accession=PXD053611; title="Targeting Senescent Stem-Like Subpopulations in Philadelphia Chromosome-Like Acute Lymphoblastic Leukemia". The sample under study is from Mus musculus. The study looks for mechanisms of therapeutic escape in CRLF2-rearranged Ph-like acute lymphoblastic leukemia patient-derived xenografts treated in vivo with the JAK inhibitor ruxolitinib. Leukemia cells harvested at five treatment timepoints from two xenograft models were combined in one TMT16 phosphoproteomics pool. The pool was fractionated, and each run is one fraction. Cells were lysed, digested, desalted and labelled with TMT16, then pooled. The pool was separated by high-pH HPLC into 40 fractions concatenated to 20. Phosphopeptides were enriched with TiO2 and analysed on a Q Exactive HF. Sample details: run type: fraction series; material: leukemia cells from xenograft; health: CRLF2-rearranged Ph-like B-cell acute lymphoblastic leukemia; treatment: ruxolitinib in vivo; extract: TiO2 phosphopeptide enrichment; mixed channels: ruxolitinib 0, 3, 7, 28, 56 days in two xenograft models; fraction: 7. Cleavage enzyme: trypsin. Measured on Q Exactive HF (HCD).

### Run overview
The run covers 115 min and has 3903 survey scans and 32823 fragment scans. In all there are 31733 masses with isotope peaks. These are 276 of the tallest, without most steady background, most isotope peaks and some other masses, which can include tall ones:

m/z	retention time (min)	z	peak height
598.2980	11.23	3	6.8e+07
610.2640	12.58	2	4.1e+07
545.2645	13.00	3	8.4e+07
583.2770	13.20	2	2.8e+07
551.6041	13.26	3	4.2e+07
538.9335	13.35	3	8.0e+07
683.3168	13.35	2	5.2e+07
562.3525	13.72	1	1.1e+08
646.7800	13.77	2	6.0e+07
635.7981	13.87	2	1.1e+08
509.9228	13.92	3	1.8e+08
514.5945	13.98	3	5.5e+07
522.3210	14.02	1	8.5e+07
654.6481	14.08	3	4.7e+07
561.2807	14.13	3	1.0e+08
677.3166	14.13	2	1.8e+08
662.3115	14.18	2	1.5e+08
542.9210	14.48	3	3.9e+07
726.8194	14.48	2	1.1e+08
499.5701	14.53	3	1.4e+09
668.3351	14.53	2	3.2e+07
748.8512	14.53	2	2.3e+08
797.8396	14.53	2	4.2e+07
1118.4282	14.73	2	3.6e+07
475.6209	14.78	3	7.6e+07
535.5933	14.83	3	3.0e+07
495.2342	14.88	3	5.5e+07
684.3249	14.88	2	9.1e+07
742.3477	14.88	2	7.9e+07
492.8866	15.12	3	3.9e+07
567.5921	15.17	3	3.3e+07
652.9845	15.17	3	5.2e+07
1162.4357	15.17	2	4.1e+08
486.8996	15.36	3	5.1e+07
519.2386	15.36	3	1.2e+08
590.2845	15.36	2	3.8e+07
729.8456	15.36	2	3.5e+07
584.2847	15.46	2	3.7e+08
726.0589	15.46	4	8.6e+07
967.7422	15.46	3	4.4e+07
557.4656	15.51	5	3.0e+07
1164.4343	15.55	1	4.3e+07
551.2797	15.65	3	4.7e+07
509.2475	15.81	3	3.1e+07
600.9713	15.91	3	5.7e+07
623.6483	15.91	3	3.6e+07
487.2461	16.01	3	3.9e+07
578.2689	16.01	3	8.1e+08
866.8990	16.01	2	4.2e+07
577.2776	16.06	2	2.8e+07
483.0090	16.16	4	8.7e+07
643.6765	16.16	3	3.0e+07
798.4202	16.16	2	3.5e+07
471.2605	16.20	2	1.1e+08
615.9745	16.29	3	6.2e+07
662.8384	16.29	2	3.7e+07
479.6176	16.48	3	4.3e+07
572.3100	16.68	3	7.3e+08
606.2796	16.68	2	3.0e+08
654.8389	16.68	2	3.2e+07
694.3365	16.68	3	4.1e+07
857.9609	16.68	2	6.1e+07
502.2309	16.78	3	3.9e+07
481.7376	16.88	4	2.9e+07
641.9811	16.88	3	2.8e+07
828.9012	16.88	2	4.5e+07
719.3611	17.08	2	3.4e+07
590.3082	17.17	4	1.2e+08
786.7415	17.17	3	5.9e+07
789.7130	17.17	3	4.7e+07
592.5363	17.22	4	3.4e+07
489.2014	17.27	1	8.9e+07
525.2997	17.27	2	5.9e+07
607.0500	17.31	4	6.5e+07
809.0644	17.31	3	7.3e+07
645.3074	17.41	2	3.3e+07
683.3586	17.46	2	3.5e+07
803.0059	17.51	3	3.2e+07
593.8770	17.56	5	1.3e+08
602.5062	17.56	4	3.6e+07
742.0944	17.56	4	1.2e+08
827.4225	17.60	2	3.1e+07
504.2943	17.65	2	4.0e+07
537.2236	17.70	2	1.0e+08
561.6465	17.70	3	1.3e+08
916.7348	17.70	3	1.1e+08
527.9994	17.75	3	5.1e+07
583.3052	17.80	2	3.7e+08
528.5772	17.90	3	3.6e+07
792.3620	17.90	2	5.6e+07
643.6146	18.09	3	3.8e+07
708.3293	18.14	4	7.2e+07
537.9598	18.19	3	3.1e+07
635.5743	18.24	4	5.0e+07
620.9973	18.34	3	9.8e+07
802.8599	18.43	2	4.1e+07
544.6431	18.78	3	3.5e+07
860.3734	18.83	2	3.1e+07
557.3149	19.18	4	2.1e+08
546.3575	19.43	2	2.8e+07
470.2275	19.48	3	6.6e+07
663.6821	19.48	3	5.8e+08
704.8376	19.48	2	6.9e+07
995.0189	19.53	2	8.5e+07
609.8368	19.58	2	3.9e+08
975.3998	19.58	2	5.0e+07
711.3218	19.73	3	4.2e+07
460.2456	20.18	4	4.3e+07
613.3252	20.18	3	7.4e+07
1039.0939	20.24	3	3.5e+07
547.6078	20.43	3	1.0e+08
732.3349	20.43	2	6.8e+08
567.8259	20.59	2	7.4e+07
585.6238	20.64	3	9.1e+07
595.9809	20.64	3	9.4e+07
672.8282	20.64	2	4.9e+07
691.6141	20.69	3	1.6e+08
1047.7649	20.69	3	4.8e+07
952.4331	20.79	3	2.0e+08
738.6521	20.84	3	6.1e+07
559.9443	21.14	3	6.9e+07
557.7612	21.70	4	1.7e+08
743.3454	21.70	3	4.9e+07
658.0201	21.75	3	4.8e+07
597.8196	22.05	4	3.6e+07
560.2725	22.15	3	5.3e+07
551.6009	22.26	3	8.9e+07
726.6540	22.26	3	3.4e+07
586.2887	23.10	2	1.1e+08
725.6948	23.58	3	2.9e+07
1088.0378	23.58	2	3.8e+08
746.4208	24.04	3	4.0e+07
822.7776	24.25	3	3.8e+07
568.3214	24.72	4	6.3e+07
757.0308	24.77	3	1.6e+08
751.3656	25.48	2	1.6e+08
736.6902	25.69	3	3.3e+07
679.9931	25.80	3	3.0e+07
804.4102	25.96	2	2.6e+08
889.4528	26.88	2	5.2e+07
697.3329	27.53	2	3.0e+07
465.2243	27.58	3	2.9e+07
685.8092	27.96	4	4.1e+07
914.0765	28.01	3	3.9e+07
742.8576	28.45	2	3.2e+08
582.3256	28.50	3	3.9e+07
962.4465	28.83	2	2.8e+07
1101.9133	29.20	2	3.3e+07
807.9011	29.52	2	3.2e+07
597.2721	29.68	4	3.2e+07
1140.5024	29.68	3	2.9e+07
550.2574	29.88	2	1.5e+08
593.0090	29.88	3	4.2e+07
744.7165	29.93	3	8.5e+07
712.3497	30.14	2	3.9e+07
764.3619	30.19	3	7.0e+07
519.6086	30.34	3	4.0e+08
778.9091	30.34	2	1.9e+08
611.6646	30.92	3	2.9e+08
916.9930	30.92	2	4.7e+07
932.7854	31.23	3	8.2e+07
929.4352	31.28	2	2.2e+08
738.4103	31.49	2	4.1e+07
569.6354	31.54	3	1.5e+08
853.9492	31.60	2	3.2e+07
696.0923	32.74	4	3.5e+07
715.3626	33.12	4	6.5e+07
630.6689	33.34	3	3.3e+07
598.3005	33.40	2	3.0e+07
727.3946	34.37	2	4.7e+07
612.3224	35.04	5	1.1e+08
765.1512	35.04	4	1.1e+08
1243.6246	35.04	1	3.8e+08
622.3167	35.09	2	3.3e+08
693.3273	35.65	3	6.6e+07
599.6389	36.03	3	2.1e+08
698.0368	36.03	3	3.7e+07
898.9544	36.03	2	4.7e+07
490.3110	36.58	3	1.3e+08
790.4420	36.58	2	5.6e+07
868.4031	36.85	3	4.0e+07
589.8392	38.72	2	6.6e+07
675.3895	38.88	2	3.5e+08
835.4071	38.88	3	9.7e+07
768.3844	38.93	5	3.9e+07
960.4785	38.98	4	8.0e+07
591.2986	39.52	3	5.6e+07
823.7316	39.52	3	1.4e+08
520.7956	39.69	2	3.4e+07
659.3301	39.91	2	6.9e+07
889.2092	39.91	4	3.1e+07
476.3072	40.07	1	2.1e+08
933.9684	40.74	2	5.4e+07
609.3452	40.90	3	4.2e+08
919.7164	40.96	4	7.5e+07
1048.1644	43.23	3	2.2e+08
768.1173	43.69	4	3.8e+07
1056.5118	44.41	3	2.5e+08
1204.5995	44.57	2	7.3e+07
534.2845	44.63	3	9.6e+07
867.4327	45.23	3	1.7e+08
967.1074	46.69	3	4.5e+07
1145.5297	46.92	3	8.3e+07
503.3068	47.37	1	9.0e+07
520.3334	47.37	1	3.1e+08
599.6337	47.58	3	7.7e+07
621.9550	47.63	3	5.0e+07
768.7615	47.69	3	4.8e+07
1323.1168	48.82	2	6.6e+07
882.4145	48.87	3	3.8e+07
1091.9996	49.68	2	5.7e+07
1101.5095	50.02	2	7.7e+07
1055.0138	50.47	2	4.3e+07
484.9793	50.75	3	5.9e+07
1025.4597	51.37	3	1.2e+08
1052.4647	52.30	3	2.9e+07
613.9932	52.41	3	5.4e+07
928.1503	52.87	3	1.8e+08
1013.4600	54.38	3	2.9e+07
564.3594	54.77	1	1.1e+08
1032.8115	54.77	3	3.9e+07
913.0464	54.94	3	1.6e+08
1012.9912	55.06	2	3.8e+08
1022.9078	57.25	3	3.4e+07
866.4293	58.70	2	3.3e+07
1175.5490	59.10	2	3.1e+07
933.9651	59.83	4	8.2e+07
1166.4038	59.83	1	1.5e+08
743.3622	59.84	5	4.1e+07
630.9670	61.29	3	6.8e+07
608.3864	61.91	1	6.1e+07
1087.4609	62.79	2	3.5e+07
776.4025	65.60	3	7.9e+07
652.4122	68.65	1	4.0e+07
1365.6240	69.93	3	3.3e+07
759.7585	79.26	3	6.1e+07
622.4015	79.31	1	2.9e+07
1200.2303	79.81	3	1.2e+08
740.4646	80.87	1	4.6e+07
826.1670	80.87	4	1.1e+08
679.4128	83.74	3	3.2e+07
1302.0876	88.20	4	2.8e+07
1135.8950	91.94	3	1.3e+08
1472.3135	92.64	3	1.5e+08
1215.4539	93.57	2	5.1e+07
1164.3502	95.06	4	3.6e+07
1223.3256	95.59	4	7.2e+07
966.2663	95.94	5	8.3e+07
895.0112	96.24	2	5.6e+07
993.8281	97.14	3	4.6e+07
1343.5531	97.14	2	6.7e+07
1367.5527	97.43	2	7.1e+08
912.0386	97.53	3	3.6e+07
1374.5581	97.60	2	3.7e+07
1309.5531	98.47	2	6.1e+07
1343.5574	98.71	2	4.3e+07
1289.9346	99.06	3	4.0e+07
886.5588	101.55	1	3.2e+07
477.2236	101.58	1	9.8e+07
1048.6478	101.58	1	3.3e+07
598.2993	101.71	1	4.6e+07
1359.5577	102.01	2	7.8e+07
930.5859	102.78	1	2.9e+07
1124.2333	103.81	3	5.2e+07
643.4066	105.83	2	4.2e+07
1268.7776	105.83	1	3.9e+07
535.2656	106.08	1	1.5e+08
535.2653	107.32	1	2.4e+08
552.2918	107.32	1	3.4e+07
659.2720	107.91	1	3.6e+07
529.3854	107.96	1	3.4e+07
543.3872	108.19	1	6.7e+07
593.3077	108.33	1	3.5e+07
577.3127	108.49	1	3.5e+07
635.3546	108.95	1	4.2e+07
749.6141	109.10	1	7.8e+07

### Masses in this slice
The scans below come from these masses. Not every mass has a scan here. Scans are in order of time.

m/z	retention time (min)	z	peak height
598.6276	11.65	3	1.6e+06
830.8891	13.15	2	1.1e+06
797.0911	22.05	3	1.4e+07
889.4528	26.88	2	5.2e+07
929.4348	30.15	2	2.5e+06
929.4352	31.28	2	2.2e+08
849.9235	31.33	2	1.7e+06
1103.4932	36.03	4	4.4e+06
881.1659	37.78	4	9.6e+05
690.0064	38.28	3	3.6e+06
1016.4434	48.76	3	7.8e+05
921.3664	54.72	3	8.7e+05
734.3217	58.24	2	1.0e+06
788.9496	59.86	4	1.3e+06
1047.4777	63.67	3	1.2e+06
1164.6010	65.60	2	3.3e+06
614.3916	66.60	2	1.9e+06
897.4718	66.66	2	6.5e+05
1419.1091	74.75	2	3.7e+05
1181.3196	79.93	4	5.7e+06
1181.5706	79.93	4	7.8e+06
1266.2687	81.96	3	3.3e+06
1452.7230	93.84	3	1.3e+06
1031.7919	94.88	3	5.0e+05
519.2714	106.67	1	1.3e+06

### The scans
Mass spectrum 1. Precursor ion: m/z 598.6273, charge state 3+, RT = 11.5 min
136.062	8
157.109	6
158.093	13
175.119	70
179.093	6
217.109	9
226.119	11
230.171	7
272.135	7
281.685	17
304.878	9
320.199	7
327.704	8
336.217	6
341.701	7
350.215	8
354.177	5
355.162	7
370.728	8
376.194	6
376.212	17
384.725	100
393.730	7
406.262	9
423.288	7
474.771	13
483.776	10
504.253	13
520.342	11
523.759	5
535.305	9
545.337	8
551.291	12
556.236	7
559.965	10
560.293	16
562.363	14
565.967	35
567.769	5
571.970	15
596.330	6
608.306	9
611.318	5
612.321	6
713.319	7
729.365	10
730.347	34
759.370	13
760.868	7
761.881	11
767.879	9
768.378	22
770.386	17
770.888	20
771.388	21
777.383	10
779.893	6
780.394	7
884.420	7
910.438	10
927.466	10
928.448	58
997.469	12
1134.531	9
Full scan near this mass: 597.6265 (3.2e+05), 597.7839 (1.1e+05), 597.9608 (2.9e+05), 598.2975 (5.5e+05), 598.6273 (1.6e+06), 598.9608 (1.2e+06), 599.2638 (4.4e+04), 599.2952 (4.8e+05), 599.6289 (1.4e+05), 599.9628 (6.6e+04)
What each peak is:
  384.725 b4-H2O++
  175.119 y1
  565.967 prec-H3PO4+++
  730.347 y6
  281.685 b2++
  562.363 b2
  504.253 y4
  158.093 y1-NH3
  997.469 y9-H3PO4
  910.438 y8-H3PO4
  483.776 b6-H3PO4++
  1134.531 y10-H3PO4
  406.262 b1
  545.337 b2-NH3
  350.215 b3++
  393.730 b4++
  272.135 y2-NH3
  355.162 internal PQ(deam)Q
  341.701 b3-NH3++
  713.319 y6-NH3
  556.236 internal PQ(deam)QSN
  157.109 y1-H2O
  376.194 y3
  567.769 y10-H3PO4++
  523.759 b6-H2O++
First choice: (tmtpro)-TRHSPT(ph)PQ(deam)QSNR
Match confidence: 0.50
Runners-up: (tmtpro)-TRHSPT(ph)PQQ(deam)SNR, probability 0.15; another sequence or form, probability 0.35

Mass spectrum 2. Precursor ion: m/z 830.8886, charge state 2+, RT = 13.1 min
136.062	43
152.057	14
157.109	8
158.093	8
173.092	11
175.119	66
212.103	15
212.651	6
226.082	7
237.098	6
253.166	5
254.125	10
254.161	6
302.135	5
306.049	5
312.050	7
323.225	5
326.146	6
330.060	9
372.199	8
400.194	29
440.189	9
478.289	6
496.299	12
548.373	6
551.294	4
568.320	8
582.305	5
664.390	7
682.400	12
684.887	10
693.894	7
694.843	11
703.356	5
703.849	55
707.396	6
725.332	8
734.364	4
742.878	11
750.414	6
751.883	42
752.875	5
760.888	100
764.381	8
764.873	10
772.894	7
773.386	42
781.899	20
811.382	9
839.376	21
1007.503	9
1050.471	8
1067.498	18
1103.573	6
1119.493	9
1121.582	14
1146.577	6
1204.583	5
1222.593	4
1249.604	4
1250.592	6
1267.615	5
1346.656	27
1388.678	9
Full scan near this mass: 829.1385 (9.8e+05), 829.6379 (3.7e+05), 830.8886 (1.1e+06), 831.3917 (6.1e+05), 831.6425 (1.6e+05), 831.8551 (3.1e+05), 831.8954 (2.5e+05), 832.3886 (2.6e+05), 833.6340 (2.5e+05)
What each peak is:
  175.119 y1
  400.194 b3
  839.376 b7
  781.899 prec-H3PO4++
  212.103 internal PGG
  694.843 b13-H3PO4++
  811.382 a7
  440.189 internal PNNN
  1388.678 b13-H3PO4
  1119.493 b11-H3PO4
  1050.471 b10
  157.109 y1-H2O
  158.093 y1-NH3
  725.332 b6
  372.199 a3
  226.082 b2-H2O
  326.146 internal PNN
  582.305 y11-H3PO4++
First choice: (ac)-SNRPNNNPGGS(ph)LRR
Match confidence: 0.90

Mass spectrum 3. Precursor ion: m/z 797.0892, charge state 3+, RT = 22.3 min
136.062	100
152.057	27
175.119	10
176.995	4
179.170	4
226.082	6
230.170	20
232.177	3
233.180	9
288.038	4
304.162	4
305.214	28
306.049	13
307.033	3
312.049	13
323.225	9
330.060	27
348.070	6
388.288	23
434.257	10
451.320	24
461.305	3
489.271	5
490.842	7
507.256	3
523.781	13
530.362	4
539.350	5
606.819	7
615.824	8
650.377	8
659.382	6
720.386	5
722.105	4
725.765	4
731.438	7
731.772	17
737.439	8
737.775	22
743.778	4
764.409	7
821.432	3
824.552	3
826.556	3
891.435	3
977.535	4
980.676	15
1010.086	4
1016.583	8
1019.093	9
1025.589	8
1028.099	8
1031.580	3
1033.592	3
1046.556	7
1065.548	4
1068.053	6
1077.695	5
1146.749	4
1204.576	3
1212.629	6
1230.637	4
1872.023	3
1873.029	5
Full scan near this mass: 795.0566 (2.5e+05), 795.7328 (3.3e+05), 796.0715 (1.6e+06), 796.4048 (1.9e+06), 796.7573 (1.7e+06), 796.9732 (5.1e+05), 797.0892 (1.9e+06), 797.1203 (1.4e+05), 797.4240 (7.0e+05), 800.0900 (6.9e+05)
What each peak is: no ion series assigned
First choice: unassigned

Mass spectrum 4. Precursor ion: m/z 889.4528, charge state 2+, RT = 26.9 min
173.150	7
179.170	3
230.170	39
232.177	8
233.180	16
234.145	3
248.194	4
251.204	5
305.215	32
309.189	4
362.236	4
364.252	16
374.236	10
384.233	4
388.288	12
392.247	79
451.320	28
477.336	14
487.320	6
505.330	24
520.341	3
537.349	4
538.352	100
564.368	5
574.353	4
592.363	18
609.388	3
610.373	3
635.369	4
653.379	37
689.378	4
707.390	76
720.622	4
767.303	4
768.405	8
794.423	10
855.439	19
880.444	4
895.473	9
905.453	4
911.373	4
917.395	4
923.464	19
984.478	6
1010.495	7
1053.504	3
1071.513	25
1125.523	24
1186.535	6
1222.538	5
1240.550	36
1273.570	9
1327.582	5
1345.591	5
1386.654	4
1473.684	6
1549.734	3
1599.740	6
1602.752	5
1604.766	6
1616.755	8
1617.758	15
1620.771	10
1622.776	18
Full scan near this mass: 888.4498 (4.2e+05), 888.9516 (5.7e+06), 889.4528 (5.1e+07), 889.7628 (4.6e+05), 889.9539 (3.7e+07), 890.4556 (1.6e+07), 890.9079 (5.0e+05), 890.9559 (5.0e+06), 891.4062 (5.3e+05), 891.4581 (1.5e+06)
What each peak is:
  538.352 y2
  392.247 b1
  707.390 b4
  653.379 y3
  1240.550 b9
  305.215 tag ion
  451.320 y1
  1071.513 y7
  505.330 b2
  1125.523 b8
  855.439 y5
  923.464 b6
  592.363 b3
  364.252 a1
  477.336 a2
  794.423 b5
  1273.570 y9
  895.473 a6
  768.405 y4
  1010.495 b7
  487.320 b2-H2O
  984.478 y6
  1186.535 y8
  1327.582 b10
  564.368 a3
  1222.538 b9-H2O
  905.453 b6-H2O
  574.353 b3-H2O
  689.378 b4-H2O
  1386.654 y10
  635.369 y3-H2O
  880.444 prec-H2O++
  1053.504 y7-H2O
  520.341 y2-H2O
First choice: (tmtpro)-SLSDSESDDSK(tmtpro)
Match confidence: 0.99

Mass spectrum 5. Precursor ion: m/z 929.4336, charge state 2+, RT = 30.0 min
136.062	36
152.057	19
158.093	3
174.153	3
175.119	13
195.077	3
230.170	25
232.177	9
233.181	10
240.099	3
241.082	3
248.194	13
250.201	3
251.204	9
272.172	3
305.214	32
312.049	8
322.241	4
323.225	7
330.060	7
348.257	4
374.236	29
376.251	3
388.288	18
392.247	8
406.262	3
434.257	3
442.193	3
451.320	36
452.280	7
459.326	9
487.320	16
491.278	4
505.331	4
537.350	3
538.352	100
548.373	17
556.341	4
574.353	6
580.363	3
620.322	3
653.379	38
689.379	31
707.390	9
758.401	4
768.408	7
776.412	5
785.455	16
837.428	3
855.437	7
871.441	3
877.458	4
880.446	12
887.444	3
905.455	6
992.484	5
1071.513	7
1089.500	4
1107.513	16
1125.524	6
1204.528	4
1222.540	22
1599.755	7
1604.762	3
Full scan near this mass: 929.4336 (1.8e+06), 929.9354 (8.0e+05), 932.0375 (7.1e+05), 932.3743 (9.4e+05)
Compared with scan 4, the neutral mass is about 79.96 Da heavier. The peaks in common include that scan's b1, b2, y1, y2, y3, y4, y5 and y7.
What each peak is:
  538.352 y2
  653.379 y3
  451.320 y1
  305.214 tag ion
  689.379 b4-H3PO4
  1222.540 b9-H3PO4
  1107.513 b8-H3PO4
  487.320 b2-H2O
  880.446 prec-H3PO4++
  392.247 b1
  855.437 y5
  768.408 y4
  1071.513 y7
  905.455 b6-H3PO4
  574.353 b3-H3PO4
  776.412 b5-H3PO4
  992.484 b7-H3PO4
  505.331 b2
  837.428 y5-H2O
First choice: (tmtpro)-SLS(ph)DSESDDSK(tmtpro)
Match confidence: 0.90
Runners-up: (tmtpro)-SLSDS(ph)ESDDSK(tmtpro), probability 0.05

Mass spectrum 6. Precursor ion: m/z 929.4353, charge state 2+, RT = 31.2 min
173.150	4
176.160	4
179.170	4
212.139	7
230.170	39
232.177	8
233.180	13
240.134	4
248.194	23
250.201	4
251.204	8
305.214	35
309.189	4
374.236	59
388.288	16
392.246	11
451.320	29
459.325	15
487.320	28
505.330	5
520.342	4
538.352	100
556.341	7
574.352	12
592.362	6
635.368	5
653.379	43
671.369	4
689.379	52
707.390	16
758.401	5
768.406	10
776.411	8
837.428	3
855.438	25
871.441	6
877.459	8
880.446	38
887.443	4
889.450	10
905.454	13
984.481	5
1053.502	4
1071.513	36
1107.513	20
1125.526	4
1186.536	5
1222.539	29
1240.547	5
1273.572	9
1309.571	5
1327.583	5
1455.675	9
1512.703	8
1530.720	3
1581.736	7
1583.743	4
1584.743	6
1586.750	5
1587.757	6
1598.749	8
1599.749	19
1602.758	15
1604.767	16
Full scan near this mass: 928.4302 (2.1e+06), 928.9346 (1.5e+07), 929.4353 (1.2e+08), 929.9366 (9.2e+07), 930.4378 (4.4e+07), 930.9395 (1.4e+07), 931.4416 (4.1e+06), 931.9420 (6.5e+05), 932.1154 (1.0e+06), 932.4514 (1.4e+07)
What each peak is:
  538.352 y2
  689.379 b4-H3PO4
  653.379 y3
  880.446 prec-H3PO4++
  1071.513 y7
  305.214 tag ion
  1222.539 b9-H3PO4
  451.320 y1
  487.320 b2-H2O
  855.438 y5
  1107.513 b8-H3PO4
  905.454 b6-H3PO4
  574.352 b3-H3PO4
  392.246 b1
  768.406 y4
  776.411 b5-H3PO4
  984.481 y6
  635.368 y3-H2O
  505.330 b2
  1309.571 b10-H3PO4
  1186.536 y8
  520.342 y2-H2O
  1053.502 y7-H2O
  837.428 y5-H2O
First choice: (tmtpro)-SLS(ph)DSESDDSK(tmtpro)
Match confidence: 0.40
Runners-up: (tmtpro)-SLSDS(ph)ESDDSK(tmtpro), probability 0.30; (tmtpro)-S(ph)LSDSESDDSK(tmtpro), probability 0.30

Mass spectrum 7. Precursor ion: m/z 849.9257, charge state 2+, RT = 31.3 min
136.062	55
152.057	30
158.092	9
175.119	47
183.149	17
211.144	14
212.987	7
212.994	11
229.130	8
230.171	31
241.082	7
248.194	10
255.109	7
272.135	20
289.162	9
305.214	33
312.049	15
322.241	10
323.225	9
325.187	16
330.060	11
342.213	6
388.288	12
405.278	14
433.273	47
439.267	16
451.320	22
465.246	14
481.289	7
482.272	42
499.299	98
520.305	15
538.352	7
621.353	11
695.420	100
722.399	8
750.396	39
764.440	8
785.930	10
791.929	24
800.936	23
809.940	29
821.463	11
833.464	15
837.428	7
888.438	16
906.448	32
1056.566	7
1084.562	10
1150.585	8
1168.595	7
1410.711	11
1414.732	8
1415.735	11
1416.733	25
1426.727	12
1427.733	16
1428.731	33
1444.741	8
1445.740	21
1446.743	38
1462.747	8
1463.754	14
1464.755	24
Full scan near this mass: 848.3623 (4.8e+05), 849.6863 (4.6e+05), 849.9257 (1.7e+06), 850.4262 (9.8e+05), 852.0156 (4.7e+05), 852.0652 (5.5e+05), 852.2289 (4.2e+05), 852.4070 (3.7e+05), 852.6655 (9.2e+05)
What each peak is:
  695.420 y6
  499.299 y4
  433.273 b1
  175.119 y1
  482.272 y4-NH3
  750.396 b4
  305.214 tag ion
  906.448 b6-H3PO4
  800.936 prec-H3PO4++
  272.135 y2-NH3
  183.149 internal PL-CO
  325.187 internal PLN
  520.305 b2
  405.278 a1
  211.144 internal PL
  621.353 b3
  289.162 y2
  158.092 y1-NH3
  722.399 a4
  764.440 y7-H3PO4
  1168.595 y11-H3PO4
  481.289 y4-H2O
  837.428 b5
First choice: (tmtpro)-QSTESS(ph)PVPLNR
Match confidence: 0.99

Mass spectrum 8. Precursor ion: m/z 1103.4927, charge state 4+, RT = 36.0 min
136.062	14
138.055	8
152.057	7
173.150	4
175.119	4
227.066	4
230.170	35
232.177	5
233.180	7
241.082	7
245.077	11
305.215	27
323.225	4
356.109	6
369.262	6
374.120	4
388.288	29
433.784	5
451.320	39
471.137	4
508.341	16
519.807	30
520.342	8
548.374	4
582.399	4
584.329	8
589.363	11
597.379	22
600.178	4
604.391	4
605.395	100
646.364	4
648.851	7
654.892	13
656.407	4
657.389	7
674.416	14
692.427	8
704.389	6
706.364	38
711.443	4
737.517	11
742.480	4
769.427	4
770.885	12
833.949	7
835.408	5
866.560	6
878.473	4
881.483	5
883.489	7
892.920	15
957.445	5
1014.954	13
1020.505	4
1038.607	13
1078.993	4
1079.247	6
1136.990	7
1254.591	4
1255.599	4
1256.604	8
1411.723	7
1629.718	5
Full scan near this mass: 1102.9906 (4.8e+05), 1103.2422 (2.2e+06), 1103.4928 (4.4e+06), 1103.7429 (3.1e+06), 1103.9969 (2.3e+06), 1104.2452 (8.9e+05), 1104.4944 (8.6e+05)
What each peak is:
  605.395 y3
  451.320 y1
  706.364 b7++
  519.807 b4++
  305.215 tag ion
  597.379 y6-H3PO4++
  508.341 y2
  892.920 b10++
  674.416 y4-H2O
  1014.954 b12++
  1038.607 b4
  654.892 y7-H3PO4++
  770.885 b8++
  737.517 b1
  245.077 internal DE
  584.329 b5++
  520.342 internal K(tmtpro)S
  692.427 y4
  648.851 b6++
  833.949 y10-H3PO4++
  1136.990 b14++
  1411.723 b7
  866.560 b2
  356.109 internal DEE-H2O
  369.262 b1++
  835.408 b9++
  433.784 b2++
  957.445 b11++
  374.120 internal DEE
  1020.505 y13-H3PO4++
  646.364 y6++
  227.066 internal DE-H2O
  769.427 y9-H3PO4++
First choice: (tmtpro)-K(tmtpro)EGDEEDEEDEDEDEEDENDDS(ph)K(tmtpro)SPGK(tmtpro) picked at isotope +1
Match confidence: 0.60
Runners-up: (tmtpro)-K(tmtpro)EGDEEDEEDEDEDEEDENDDSK(tmtpro)S(ph)PGK(tmtpro) picked at isotope +1, probability 0.40

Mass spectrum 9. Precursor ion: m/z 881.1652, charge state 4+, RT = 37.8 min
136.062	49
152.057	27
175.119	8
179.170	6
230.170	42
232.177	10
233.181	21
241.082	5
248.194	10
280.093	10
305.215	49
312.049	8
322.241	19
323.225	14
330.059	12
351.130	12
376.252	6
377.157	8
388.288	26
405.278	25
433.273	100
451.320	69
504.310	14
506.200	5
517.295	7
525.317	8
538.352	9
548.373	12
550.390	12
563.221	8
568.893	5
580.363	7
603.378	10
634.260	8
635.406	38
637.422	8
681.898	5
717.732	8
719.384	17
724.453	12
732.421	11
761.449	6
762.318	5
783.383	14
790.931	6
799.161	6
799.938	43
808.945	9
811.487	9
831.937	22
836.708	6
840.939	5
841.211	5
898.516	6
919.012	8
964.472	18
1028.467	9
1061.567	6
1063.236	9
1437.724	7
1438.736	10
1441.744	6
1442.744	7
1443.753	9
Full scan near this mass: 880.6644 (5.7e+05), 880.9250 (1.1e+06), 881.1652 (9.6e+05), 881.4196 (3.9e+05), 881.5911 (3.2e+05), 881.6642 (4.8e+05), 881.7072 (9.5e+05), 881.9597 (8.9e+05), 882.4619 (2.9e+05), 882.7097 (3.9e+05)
What each peak is: no ion series assigned
First choice: unidentified

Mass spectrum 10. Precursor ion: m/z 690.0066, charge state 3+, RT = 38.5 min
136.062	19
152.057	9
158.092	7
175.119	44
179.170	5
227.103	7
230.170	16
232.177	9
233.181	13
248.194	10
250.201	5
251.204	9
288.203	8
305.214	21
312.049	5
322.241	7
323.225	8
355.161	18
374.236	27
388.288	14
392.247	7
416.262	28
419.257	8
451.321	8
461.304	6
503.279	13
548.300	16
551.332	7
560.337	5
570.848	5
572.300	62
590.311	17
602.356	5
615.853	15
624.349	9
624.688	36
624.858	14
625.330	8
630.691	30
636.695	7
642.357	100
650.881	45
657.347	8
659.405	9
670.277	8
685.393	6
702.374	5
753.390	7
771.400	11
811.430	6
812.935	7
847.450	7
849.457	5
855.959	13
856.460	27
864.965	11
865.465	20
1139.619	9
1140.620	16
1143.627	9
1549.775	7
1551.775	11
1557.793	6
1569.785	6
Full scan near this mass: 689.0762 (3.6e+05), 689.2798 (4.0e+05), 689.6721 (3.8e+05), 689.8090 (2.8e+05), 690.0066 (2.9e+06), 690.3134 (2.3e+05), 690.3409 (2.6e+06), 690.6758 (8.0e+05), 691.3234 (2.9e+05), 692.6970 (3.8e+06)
What each peak is:
  642.357 y5
  650.881 y8++
  175.119 y1
  416.262 y3
  305.214 tag ion
  355.161 internal PEQ
  503.279 b2-H3PO4
  771.400 y6
  624.349 y5-H2O
  659.405 internal PK(tmtpro)E
  625.330 y5-NH3
  288.203 y2
  657.347 prec-H3PO4+++
  670.277 b3-H3PO4
  753.390 y6-H2O
  158.092 y1-NH3
  685.393 y9-H3PO4++
  602.356 y7++
First choice: (tmtpro)-S(ph)ES(ph)PK(tmtpro)EPEQLR
Match confidence: 0.99

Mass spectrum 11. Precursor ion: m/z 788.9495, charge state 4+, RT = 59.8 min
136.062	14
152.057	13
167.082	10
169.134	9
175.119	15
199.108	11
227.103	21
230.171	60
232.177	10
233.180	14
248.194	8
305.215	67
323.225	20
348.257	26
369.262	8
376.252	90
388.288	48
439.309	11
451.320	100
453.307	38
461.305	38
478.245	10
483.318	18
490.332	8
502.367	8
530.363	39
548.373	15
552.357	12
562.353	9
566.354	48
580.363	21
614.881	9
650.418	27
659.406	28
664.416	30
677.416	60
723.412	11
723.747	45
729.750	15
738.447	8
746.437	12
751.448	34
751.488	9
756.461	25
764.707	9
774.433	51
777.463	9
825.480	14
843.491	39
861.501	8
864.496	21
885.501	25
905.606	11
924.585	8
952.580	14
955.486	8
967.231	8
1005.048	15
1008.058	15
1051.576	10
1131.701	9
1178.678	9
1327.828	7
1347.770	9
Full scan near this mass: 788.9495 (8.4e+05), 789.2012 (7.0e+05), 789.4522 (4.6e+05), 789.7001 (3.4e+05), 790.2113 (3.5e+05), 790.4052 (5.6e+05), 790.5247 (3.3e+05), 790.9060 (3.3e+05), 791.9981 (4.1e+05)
What each peak is:
  451.320 y1
  376.252 b1
  305.215 tag ion
  677.416 y3
  566.354 b5++
  530.363 internal PK(tmtpro)
  843.491 y5-H3PO4
  453.307 b3++
  751.448 y8-H3PO4++
  664.416 b7++
  659.406 y3-H2O
  348.257 a1
  756.461 internal PK(tmtpro)PE
  885.501 internal PEPK(tmtpro)E
  227.103 internal PE
  864.496 y10-H3PO4++
  580.363 y2
  952.580 internal PK(tmtpro)PEPV
  746.437 y4-H3PO4
  905.606 b3
  199.108 internal PE-CO
  614.881 b6++
  562.353 y2-H2O
  777.463 b9++
  1131.701 b5
  502.367 internal PK(tmtpro)-CO
  1327.828 b7
First choice: (tmtpro)-APK(tmtpro)PEPVPEPK(tmtpro)EPS(ph)PEK(tmtpro)
Match confidence: 0.99

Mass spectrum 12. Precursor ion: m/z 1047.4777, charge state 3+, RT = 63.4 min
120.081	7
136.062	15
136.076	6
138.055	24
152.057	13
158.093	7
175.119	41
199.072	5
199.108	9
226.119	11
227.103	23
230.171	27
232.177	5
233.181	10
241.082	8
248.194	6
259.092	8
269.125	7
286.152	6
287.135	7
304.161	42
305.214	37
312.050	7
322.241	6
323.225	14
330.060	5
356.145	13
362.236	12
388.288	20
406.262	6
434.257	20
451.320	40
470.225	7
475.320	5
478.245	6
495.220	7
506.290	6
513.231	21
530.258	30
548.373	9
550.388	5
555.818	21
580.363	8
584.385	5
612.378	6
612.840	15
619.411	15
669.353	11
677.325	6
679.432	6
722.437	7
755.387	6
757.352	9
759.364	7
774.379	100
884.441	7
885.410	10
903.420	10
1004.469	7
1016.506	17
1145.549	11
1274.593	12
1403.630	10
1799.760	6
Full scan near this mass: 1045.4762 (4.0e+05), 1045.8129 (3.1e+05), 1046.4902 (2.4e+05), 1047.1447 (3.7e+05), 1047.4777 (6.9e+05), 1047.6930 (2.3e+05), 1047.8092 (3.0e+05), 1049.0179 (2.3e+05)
What each peak is:
  774.379 y6
  304.161 y2
  175.119 y1
  305.214 tag ion
  530.258 y4
  227.103 internal EP
  513.231 y4-NH3
  555.818 b4++
  434.257 b1
  1016.506 y8
  612.840 b5++
  356.145 internal PEE
  1274.593 y10
  1145.549 y9
  885.410 y7-H2O
  903.420 y7
  1403.630 y11
  757.352 y6-NH3
  199.108 internal EP-CO
  241.082 internal EE-H2O
  259.092 internal EE
  158.093 y1-NH3
  120.081 imm F
  287.135 y2-NH3
  406.262 a1
  677.325 y5
  286.152 y2-H2O
  755.387 b8-H3PO4++
First choice: (tmtpro)-EK(tmtpro)EDNSS(ph)EEEEEIEPFPEER picked at isotope +1
Match confidence: 0.55
Runners-up: (tmtpro)-EK(tmtpro)EDNS(ph)SEEEEEIEPFPEER picked at isotope +1, probability 0.45

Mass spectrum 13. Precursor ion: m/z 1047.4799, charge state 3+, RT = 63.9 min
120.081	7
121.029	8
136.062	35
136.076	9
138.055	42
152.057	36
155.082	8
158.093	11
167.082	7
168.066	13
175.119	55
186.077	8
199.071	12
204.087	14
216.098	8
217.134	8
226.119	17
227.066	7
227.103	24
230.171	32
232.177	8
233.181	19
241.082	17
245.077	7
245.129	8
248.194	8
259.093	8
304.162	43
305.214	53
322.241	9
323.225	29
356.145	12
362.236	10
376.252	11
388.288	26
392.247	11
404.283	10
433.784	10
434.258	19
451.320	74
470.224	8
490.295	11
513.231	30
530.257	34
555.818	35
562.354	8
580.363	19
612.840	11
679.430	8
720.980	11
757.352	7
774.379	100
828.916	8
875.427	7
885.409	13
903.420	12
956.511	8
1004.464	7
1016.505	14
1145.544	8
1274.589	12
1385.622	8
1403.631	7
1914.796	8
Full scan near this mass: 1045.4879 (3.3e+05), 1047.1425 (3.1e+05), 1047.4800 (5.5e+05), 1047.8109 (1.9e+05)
What each peak is:
  774.379 y6
  175.119 y1
  305.214 tag ion
  304.162 y2
  555.818 b4++
  530.257 y4
  513.231 y4-NH3
  434.258 b1
  1016.505 y8
  885.409 y7-H2O
  1274.589 y10
  356.145 internal PEE
  903.420 y7
  158.093 y1-NH3
  612.840 b5++
  433.784 b2++
  1145.544 y9
  1385.622 y11-H2O
  757.352 y6-NH3
  1403.631 y11
  120.081 imm F
First choice: (tmtpro)-EK(tmtpro)EDNSS(ph)EEEEEIEPFPEER picked at isotope +1
Match confidence: 0.55
Runners-up: (tmtpro)-EK(tmtpro)EDNS(ph)SEEEEEIEPFPEER picked at isotope +1, probability 0.45

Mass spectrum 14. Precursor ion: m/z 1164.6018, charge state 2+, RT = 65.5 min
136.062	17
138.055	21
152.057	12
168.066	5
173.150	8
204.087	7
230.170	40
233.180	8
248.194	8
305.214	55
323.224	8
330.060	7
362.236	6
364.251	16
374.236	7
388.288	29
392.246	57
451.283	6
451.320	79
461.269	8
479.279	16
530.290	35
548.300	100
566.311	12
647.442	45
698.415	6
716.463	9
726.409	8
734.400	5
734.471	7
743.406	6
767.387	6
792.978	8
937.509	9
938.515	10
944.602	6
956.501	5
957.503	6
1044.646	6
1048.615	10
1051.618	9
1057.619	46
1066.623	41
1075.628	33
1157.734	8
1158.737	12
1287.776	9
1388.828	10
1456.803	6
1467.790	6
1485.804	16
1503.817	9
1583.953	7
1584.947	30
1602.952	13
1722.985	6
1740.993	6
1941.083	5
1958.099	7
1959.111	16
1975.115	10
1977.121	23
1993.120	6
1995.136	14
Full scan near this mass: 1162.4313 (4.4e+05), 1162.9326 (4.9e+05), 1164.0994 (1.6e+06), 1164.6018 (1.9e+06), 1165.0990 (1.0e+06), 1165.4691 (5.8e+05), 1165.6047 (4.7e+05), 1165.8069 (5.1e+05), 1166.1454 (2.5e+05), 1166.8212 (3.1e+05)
What each peak is:
  548.300 b3-H3PO4
  451.320 y1
  392.246 b1
  305.214 tag ion
  647.442 y3
  1584.947 y12-H3PO4 M+1
  364.251 a1
  1485.804 y10
  479.279 b2
  1158.737 y8-H3PO4 M+1
  716.463 y4-H3PO4
  461.269 b2-H2O
  1157.734 y8-H3PO4
  1583.953 y12-H3PO4
  451.283 a2
  1467.790 y10-H2O
  1044.646 y7-H3PO4
  743.406 y10++
  734.400 y10-H2O++
First choice: (tmtpro)-SSS(ph)PVTELTARS(ph)PVK(tmtpro) picked at isotope +1
Match confidence: 0.55
Runners-up: (tmtpro)-SSS(ph)PVTELT(ph)ARSPVK(tmtpro) picked at isotope +1, probability 0.25; (tmtpro)-SSSPVT(ph)ELTARS(ph)PVK(tmtpro) picked at isotope +1, probability 0.10; another sequence or form, probability 0.10

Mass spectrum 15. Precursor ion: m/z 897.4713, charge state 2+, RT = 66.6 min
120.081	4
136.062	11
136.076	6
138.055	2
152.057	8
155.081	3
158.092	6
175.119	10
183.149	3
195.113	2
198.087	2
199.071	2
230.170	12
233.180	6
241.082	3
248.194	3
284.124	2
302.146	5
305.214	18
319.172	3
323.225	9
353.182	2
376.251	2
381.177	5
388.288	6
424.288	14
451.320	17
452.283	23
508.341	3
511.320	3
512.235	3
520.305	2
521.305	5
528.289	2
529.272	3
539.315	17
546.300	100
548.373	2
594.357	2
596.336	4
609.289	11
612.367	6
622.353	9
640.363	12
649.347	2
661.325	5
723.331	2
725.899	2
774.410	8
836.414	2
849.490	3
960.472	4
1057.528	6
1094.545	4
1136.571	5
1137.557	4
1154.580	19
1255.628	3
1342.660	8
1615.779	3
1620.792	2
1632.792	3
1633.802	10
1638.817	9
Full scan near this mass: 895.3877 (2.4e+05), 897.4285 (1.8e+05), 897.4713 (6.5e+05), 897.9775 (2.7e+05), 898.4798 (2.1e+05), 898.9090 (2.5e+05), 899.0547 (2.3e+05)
What each peak is:
  546.300 y6
  452.283 b1
  1154.580 y12
  305.214 tag ion
  539.315 b2
  424.288 a1
  640.363 b3
  609.289 internal PPGELD
  175.119 y1
  622.353 b3-H2O
  774.410 y8
  1342.660 y14
  158.092 y1-NH3
  612.367 a3
  1057.528 y11
  521.305 b2-H2O
  302.146 y3-NH3
  381.177 internal PPGE
  661.325 y7
  1136.571 y12-H2O
  120.081 imm F
  1137.557 y12-NH3
  960.472 y10
  529.272 y11++
  512.235 internal PGELD
  319.172 y3
  155.081 internal PG
  511.320 a2
  1255.628 y13
  284.124 internal PGE
  528.289 y6-H2O
  353.182 internal TPPG
  195.113 internal PP
First choice: (tmtpro)-FSTPPGELDGGISGR
Match confidence: 0.99

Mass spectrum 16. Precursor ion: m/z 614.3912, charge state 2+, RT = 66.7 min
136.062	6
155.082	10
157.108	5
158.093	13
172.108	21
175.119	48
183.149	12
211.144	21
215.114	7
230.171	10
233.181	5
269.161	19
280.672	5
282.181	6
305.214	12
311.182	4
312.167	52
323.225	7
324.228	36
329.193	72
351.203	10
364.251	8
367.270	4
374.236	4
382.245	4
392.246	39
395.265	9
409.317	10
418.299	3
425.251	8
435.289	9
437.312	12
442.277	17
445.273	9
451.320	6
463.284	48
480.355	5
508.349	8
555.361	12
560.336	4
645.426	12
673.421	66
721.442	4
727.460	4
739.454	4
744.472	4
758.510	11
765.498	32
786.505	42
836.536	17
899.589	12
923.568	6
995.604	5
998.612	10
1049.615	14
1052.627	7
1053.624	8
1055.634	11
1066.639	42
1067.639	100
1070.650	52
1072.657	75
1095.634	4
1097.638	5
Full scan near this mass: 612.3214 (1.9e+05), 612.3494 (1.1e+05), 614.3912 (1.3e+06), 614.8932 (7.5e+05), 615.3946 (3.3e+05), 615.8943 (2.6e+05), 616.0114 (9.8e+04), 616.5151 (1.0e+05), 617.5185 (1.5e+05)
What each peak is:
  329.193 y3
  673.421 b4
  312.167 y3-NH3
  175.119 y1
  463.284 b2
  786.505 b5
  392.246 b1
  324.228 internal PLL
  765.498 y7
  211.144 internal PL
  836.536 y8
  442.277 y4
  158.093 y1-NH3
  305.214 tag ion
  183.149 internal PL-CO
  645.426 a4
  899.589 b6
  555.361 y5
  437.312 internal PLLL
  758.510 a5
  155.082 internal PG
  395.265 internal APLL
  445.273 b2-H2O
  435.289 a2
  425.251 y4-NH3
  364.251 a1
  215.114 y2-NH3
  282.181 internal APL
  157.108 y1-H2O
  560.336 b3
  311.182 y3-H2O
First choice: (tmtpro)-SAPLLLPGR
Match confidence: 0.99

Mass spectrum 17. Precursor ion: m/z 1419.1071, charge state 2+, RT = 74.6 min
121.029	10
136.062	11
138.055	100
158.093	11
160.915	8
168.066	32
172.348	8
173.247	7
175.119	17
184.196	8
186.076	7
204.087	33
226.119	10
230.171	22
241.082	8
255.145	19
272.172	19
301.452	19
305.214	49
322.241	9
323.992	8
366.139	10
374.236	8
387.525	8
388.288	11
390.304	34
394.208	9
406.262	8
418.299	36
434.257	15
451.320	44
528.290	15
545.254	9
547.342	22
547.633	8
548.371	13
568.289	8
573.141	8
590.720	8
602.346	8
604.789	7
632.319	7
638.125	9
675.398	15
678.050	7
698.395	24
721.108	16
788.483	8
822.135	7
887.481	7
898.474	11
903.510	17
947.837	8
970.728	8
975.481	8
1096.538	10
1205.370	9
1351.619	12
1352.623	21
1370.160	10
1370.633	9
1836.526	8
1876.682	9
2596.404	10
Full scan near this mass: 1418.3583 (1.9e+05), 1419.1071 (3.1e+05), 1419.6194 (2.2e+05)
What each peak is:
  305.214 tag ion
  418.299 b1
  390.304 a1
  698.395 y6
  547.342 b2
  272.172 y2
  255.145 y2-NH3
  903.510 b5
  175.119 y1
  675.398 b3
  528.290 y4
  158.093 y1-NH3
  898.474 y8
  1096.538 y10-H3PO4
  788.483 b4
First choice: (tmtpro)-IEQLDGVDDGT(ph)DS(ph)EAEAVQQPR picked at isotope +1
Match confidence: 0.90

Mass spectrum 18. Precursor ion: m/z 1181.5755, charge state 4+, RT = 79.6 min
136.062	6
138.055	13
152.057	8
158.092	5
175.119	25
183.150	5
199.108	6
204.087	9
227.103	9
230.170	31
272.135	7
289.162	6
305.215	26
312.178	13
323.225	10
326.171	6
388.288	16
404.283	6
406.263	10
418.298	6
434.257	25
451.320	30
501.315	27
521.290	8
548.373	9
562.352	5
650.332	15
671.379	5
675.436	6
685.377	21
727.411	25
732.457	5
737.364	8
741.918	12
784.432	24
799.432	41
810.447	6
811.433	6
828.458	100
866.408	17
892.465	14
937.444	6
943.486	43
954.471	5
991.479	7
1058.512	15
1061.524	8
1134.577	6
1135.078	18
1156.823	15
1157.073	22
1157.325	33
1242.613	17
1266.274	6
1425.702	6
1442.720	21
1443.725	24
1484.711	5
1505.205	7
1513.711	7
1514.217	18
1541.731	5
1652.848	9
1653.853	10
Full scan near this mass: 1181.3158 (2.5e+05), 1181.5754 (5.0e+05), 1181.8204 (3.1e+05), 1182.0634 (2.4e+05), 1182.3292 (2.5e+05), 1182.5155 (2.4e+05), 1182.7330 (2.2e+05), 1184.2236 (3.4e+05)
What each peak is:
  828.458 y7
  943.486 y8
  799.432 b9++
  501.315 y4
  305.215 tag ion
  434.257 b1
  175.119 y1
  727.411 y6
  1443.725 y13 M+1
  1442.720 y13
  685.377 b7++
  1135.078 y21++ M+1
  1514.217 y29-H3PO4++ M+1
  1242.613 y23++
  866.408 b5
  1058.512 y9
  650.332 b3
  892.465 b11++
  741.918 b8++
  1653.853 y15 M+1
  406.263 a1
  227.103 internal PE
  1652.848 y15
  521.290 b2
  737.364 b4
  272.135 y2-NH3
  1513.711 y29-H3PO4++
  811.433 y7-NH3
  937.444 b6
  326.171 internal PEV
  1134.577 y21++
  199.108 internal PT
  810.447 y7-H2O
  289.162 y2
  158.092 y1-NH3
  732.457 internal AK(tmtpro)LD
First choice: (tmtpro)-ESESEAK(tmtpro)LDGETAS(ph)DSESRAETAPLPTSVDDTPEVLNR picked at isotope +2
Match confidence: 0.55
Runners-up: (tmtpro)-ESESEAK(tmtpro)LDGET(ph)ASDSESRAETAPLPTSVDDTPEVLNR picked at isotope +2, probability 0.35

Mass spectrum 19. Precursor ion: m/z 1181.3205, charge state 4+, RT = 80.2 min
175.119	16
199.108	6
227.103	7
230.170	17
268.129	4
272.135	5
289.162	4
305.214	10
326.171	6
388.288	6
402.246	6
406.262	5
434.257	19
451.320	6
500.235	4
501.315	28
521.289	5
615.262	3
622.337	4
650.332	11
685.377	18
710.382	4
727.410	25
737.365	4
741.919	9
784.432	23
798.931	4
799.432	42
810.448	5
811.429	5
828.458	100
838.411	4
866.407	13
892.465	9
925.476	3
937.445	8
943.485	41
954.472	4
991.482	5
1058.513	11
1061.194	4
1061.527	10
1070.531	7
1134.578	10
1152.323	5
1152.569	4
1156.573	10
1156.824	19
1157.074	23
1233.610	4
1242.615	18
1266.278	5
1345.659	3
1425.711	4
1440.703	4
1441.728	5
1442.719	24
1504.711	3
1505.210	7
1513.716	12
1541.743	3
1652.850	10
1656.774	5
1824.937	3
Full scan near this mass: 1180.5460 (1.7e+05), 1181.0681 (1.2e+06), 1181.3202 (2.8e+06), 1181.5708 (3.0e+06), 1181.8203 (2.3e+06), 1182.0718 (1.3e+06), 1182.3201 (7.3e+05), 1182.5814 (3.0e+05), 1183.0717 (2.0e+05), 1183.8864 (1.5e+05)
What each peak is:
  828.458 y7
  799.432 b9++
  943.485 y8
  501.315 y4
  727.410 y6
  1442.719 y13
  1157.074 prec-H3PO4++++ M+2
  1156.824 prec-H3PO4++++ M+1
  434.257 b1
  685.377 b7++
  1242.615 y23++
  175.119 y1
  866.407 b5
  1513.716 y29-H3PO4++
  1058.513 y9
  650.332 b3
  1652.850 y15
  1134.578 y21++
  1156.573 prec-H3PO4++++
  305.214 tag ion
  741.919 b8++
  892.465 b11++
  937.445 b6
  1070.531 b15-H3PO4++
  227.103 internal PE
  326.171 internal PEV
  402.246 y3
  199.108 internal PT
  811.429 y7-NH3
  406.262 a1
  272.135 y2-NH3
  810.448 y7-H2O
  521.289 b2
  737.365 b4
  1233.610 y23-H2O++
  289.162 y2
  622.337 a3
  500.235 internal PTSVD
  710.382 y6-NH3
  838.411 a5
  925.476 y8-H2O
  1824.937 y17
  615.262 internal PTSVDD
  1345.659 y12
First choice: (tmtpro)-ESESEAK(tmtpro)LDGETAS(ph)DSESRAETAPLPTSVDDTPEVLNR picked at isotope +1
Match confidence: 0.50
Runners-up: (tmtpro)-ESESEAK(tmtpro)LDGET(ph)ASDSESRAETAPLPTSVDDTPEVLNR picked at isotope +1, probability 0.40; (tmtpro)-ESESEAK(tmtpro)LDGETASDS(ph)ESRAETAPLPTSVDDTPEVLNR picked at isotope +1, probability 0.10

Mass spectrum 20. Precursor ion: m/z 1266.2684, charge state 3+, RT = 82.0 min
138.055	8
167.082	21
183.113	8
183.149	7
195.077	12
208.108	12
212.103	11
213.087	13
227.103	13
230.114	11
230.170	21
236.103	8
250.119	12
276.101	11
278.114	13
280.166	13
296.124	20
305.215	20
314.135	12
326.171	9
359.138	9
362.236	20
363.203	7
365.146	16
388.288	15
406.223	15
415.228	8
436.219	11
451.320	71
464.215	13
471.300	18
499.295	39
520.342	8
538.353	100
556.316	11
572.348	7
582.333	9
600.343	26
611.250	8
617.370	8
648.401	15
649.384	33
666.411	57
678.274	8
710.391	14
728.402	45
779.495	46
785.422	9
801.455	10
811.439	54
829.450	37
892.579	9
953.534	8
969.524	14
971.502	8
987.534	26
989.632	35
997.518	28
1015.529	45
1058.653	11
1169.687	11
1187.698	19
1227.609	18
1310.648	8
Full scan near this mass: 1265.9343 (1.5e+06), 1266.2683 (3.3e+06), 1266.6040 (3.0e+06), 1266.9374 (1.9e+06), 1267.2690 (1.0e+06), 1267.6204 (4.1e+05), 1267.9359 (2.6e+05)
What each peak is:
  538.353 y2
  451.320 y1
  666.411 y3
  811.439 b5-H2O
  779.495 y4
  728.402 b4
  1015.529 b6
  499.295 b2
  829.450 b5
  989.632 y6
  649.384 y3-NH3
  997.518 b6-H2O
  600.343 b3
  987.534 a6
  362.236 b1
  296.124 internal PDT-H2O
  305.215 tag ion
  1187.698 y8-H3PO4
  471.300 a2
  1227.609 b8
  648.401 y3-H2O
  406.223 b5-H2O++
  710.391 b4-H2O
  227.103 internal PE
  213.087 internal PD
  314.135 internal PDT
  1058.653 y7-H3PO4
  230.114 internal TQ
  276.101 internal M(ox)Q
  212.103 internal TQ-H2O
  801.455 a5
  892.579 y5
  326.171 internal PEV
  582.333 b3-H2O
  1310.648 b9-H2O
  415.228 b5++
  520.342 y2-H2O
  572.348 a3
First choice: (tmtpro)-GHTQTWPDTSS(ph)PEVM(ox)QTQVES(ph)PLLQSK(tmtpro) picked at isotope +1
Match confidence: 0.65
Runners-up: (tmtpro)-GHTQTWPDTS(ph)SPEVM(ox)QTQVES(ph)PLLQSK(tmtpro) picked at isotope +1, probability 0.15; (tmtpro)-GHTQTWPDTSSPEVM(ox)QT(ph)QVES(ph)PLLQSK(tmtpro) picked at isotope +1, probability 0.10; (tmtpro)-GHTQTWPDT(ph)SSPEVM(ox)QTQVES(ph)PLLQSK(tmtpro) picked at isotope +1, probability 0.05

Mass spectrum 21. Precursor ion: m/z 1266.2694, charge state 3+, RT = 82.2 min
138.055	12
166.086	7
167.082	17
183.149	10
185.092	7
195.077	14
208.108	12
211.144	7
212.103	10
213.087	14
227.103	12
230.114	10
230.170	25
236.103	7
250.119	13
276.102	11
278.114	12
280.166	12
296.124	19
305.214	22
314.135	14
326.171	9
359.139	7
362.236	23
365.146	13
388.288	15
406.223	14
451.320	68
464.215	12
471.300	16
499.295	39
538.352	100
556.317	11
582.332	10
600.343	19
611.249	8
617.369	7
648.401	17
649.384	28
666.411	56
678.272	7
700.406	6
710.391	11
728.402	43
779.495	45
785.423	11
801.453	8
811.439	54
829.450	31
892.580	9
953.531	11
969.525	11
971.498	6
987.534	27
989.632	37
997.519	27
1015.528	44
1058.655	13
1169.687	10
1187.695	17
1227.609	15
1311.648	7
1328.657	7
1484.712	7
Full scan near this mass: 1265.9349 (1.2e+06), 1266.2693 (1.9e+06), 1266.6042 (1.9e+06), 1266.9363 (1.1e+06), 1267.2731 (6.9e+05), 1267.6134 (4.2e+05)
What each peak is:
  538.352 y2
  451.320 y1
  666.411 y3
  811.439 b5-H2O
  779.495 y4
  1015.528 b6
  728.402 b4
  499.295 b2
  989.632 y6
  829.450 b5
  649.384 y3-NH3
  987.534 a6
  997.519 b6-H2O
  362.236 b1
  305.214 tag ion
  296.124 internal PDT-H2O
  600.343 b3
  648.401 y3-H2O
  1187.695 y8-H3PO4
  471.300 a2
  1227.609 b8
  213.087 internal PD
  406.223 b5-H2O++
  314.135 internal PDT
  1058.655 y7-H3PO4
  227.103 internal PE
  276.102 internal M(ox)Q
  710.391 b4-H2O
  183.149 internal PL-CO
  230.114 internal TQ
  212.103 internal TQ-H2O
  582.332 b3-H2O
  892.580 y5
  326.171 internal PEV
  801.453 a5
  211.144 internal PL
  1328.657 b9
  185.092 internal PD-CO
  1484.712 b11-H3PO4
  700.406 a4
First choice: (tmtpro)-GHTQTWPDTSS(ph)PEVM(ox)QTQVES(ph)PLLQSK(tmtpro) picked at isotope +1
Match confidence: 0.75
Runners-up: (tmtpro)-GHTQTWPDTS(ph)SPEVM(ox)QTQVES(ph)PLLQSK(tmtpro) picked at isotope +1, probability 0.15; (tmtpro)-GHTQTWPDTSSPEVM(ox)QT(ph)QVES(ph)PLLQSK(tmtpro) picked at isotope +1, probability 0.05

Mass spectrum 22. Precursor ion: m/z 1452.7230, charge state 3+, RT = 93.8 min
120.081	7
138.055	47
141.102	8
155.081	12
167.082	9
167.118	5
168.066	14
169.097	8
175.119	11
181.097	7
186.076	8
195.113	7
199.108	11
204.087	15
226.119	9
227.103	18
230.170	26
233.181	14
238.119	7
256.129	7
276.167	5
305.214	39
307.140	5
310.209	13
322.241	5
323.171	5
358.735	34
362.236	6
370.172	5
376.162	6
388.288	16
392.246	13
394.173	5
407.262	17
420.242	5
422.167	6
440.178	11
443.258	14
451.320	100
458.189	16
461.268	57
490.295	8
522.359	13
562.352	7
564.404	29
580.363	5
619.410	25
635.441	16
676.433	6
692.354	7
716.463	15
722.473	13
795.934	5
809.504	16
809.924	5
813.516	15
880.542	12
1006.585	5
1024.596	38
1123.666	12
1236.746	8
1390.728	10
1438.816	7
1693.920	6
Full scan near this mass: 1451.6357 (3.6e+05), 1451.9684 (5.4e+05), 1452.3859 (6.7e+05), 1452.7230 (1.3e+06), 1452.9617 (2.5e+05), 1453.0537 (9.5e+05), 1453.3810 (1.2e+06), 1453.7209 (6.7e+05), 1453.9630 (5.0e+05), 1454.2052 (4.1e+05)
What each peak is:
  451.320 y1
  461.268 b2-H3PO4
  305.214 tag ion
  1024.596 y8
  564.404 y2
  619.410 internal VK(tmtpro)S
  458.189 internal PGTSD
  635.441 y3
  809.504 y5
  722.473 y4
  392.246 b1
  1123.666 y9
  880.542 y6
  1236.746 y10
  1438.816 y12
  256.129 internal PGT
  238.119 internal PGT-H2O
  1693.920 y15
  1006.585 y8-H2O
First choice: (tmtpro)-SS(ph)PM(ox)TVK(tmtpro)SDDGLSTASS(ph)PEPGTSDLVGSASSALK(tmtpro) picked at isotope +1
Match confidence: 0.35
Runners-up: (tmtpro)-SS(ph)PM(ox)TVK(tmtpro)S(ph)DDGLSTASSPEPGTSDLVGSASSALK(tmtpro) picked at isotope +1, probability 0.10; (tmtpro)-SS(ph)PM(ox)TVK(tmtpro)SDDGLS(ph)TASSPEPGTSDLVGSASSALK(tmtpro) picked at isotope +1, probability 0.10; (tmtpro)-SS(ph)PM(ox)TVK(tmtpro)SDDGLSTAS(ph)SPEPGTSDLVGSASSALK(tmtpro) picked at isotope +1, probability 0.10; another sequence or form, probability 0.35

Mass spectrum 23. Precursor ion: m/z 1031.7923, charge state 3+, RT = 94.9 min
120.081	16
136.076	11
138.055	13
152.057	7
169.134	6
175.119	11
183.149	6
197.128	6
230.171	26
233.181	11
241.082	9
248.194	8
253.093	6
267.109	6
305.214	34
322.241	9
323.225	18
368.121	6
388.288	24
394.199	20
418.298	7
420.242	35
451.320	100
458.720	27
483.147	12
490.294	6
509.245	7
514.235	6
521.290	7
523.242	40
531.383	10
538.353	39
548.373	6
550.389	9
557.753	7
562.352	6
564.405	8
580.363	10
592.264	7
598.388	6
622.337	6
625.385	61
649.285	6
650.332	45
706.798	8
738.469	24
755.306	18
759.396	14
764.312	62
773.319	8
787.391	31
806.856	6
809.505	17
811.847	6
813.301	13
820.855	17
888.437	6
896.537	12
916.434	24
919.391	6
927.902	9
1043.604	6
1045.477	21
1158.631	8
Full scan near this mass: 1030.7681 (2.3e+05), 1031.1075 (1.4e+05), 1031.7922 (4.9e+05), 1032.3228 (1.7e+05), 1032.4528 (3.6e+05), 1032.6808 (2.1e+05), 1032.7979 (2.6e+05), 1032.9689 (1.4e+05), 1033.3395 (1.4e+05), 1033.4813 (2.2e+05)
What each peak is:
  451.320 y1
  625.385 y3
  650.332 b3
  523.242 b6++
  538.353 y2
  420.242 b1
  305.214 tag ion
  787.391 b4
  458.720 b5++
  738.469 y4
  916.434 b5
  1045.477 b6
  394.199 b4++
  809.505 y5
  120.081 imm F
  759.396 a4
  813.301 b11-H3PO4++
  896.537 y6
  1158.631 y8
  557.753 b7-H3PO4++
  521.290 b2
  888.437 a5
  267.109 internal EH
  1043.604 y7
  622.337 a3
  514.235 b6-H2O++
First choice: (tmtpro)-DTEHEES(ph)S(ph)NDDLVDFSALSSK(tmtpro)
Match confidence: 0.99

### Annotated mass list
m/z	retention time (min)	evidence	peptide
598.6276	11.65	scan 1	(tmtpro)-TRHSPT(ph)PQ(deam)QSNR (only a guess)
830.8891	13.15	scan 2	(ac)-SNRPNNNPGGS(ph)LRR
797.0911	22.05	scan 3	no label
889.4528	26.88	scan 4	(tmtpro)-SLSDSESDDSK(tmtpro)
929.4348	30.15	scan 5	(tmtpro)-SLS(ph)DSESDDSK(tmtpro) (site uncertain)
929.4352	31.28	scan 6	(tmtpro)-SLS(ph)DSESDDSK(tmtpro) (site uncertain)
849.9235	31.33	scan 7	(tmtpro)-QSTESS(ph)PVPLNR
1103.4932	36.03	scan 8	(tmtpro)-K(tmtpro)EGDEEDEEDEDEDEEDENDDS(ph)K(tmtpro)SPGK(tmtpro) picked at isotope +1 (site uncertain)
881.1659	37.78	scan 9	no label
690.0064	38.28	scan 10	(tmtpro)-S(ph)ES(ph)PK(tmtpro)EPEQLR
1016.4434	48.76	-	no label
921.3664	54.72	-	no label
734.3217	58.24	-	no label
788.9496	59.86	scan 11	(tmtpro)-APK(tmtpro)PEPVPEPK(tmtpro)EPS(ph)PEK(tmtpro)
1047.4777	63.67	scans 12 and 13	(tmtpro)-EK(tmtpro)EDNSS(ph)EEEEEIEPFPEER picked at isotope +1 (site uncertain)
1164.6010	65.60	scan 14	(tmtpro)-SSS(ph)PVTELTARS(ph)PVK(tmtpro) picked at isotope +1 (site uncertain)
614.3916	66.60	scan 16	(tmtpro)-SAPLLLPGR
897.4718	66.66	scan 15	(tmtpro)-FSTPPGELDGGISGR
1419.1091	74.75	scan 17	(tmtpro)-IEQLDGVDDGT(ph)DS(ph)EAEAVQQPR picked at isotope +1
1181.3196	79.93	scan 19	(tmtpro)-ESESEAK(tmtpro)LDGETAS(ph)DSESRAETAPLPTSVDDTPEVLNR picked at isotope +1 (site uncertain)
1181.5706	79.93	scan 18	(tmtpro)-ESESEAK(tmtpro)LDGETAS(ph)DSESRAETAPLPTSVDDTPEVLNR picked at isotope +2 (site uncertain)
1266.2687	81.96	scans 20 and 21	(tmtpro)-GHTQTWPDTSS(ph)PEVM(ox)QTQVES(ph)PLLQSK(tmtpro) picked at isotope +1 (site uncertain)
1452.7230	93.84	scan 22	(tmtpro)-SS(ph)PM(ox)TVK(tmtpro)SDDGLSTASS(ph)PEPGTSDLVGSASSALK(tmtpro) picked at isotope +1 (only a guess)
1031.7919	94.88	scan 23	(tmtpro)-DTEHEES(ph)S(ph)NDDLVDFSALSSK(tmtpro)
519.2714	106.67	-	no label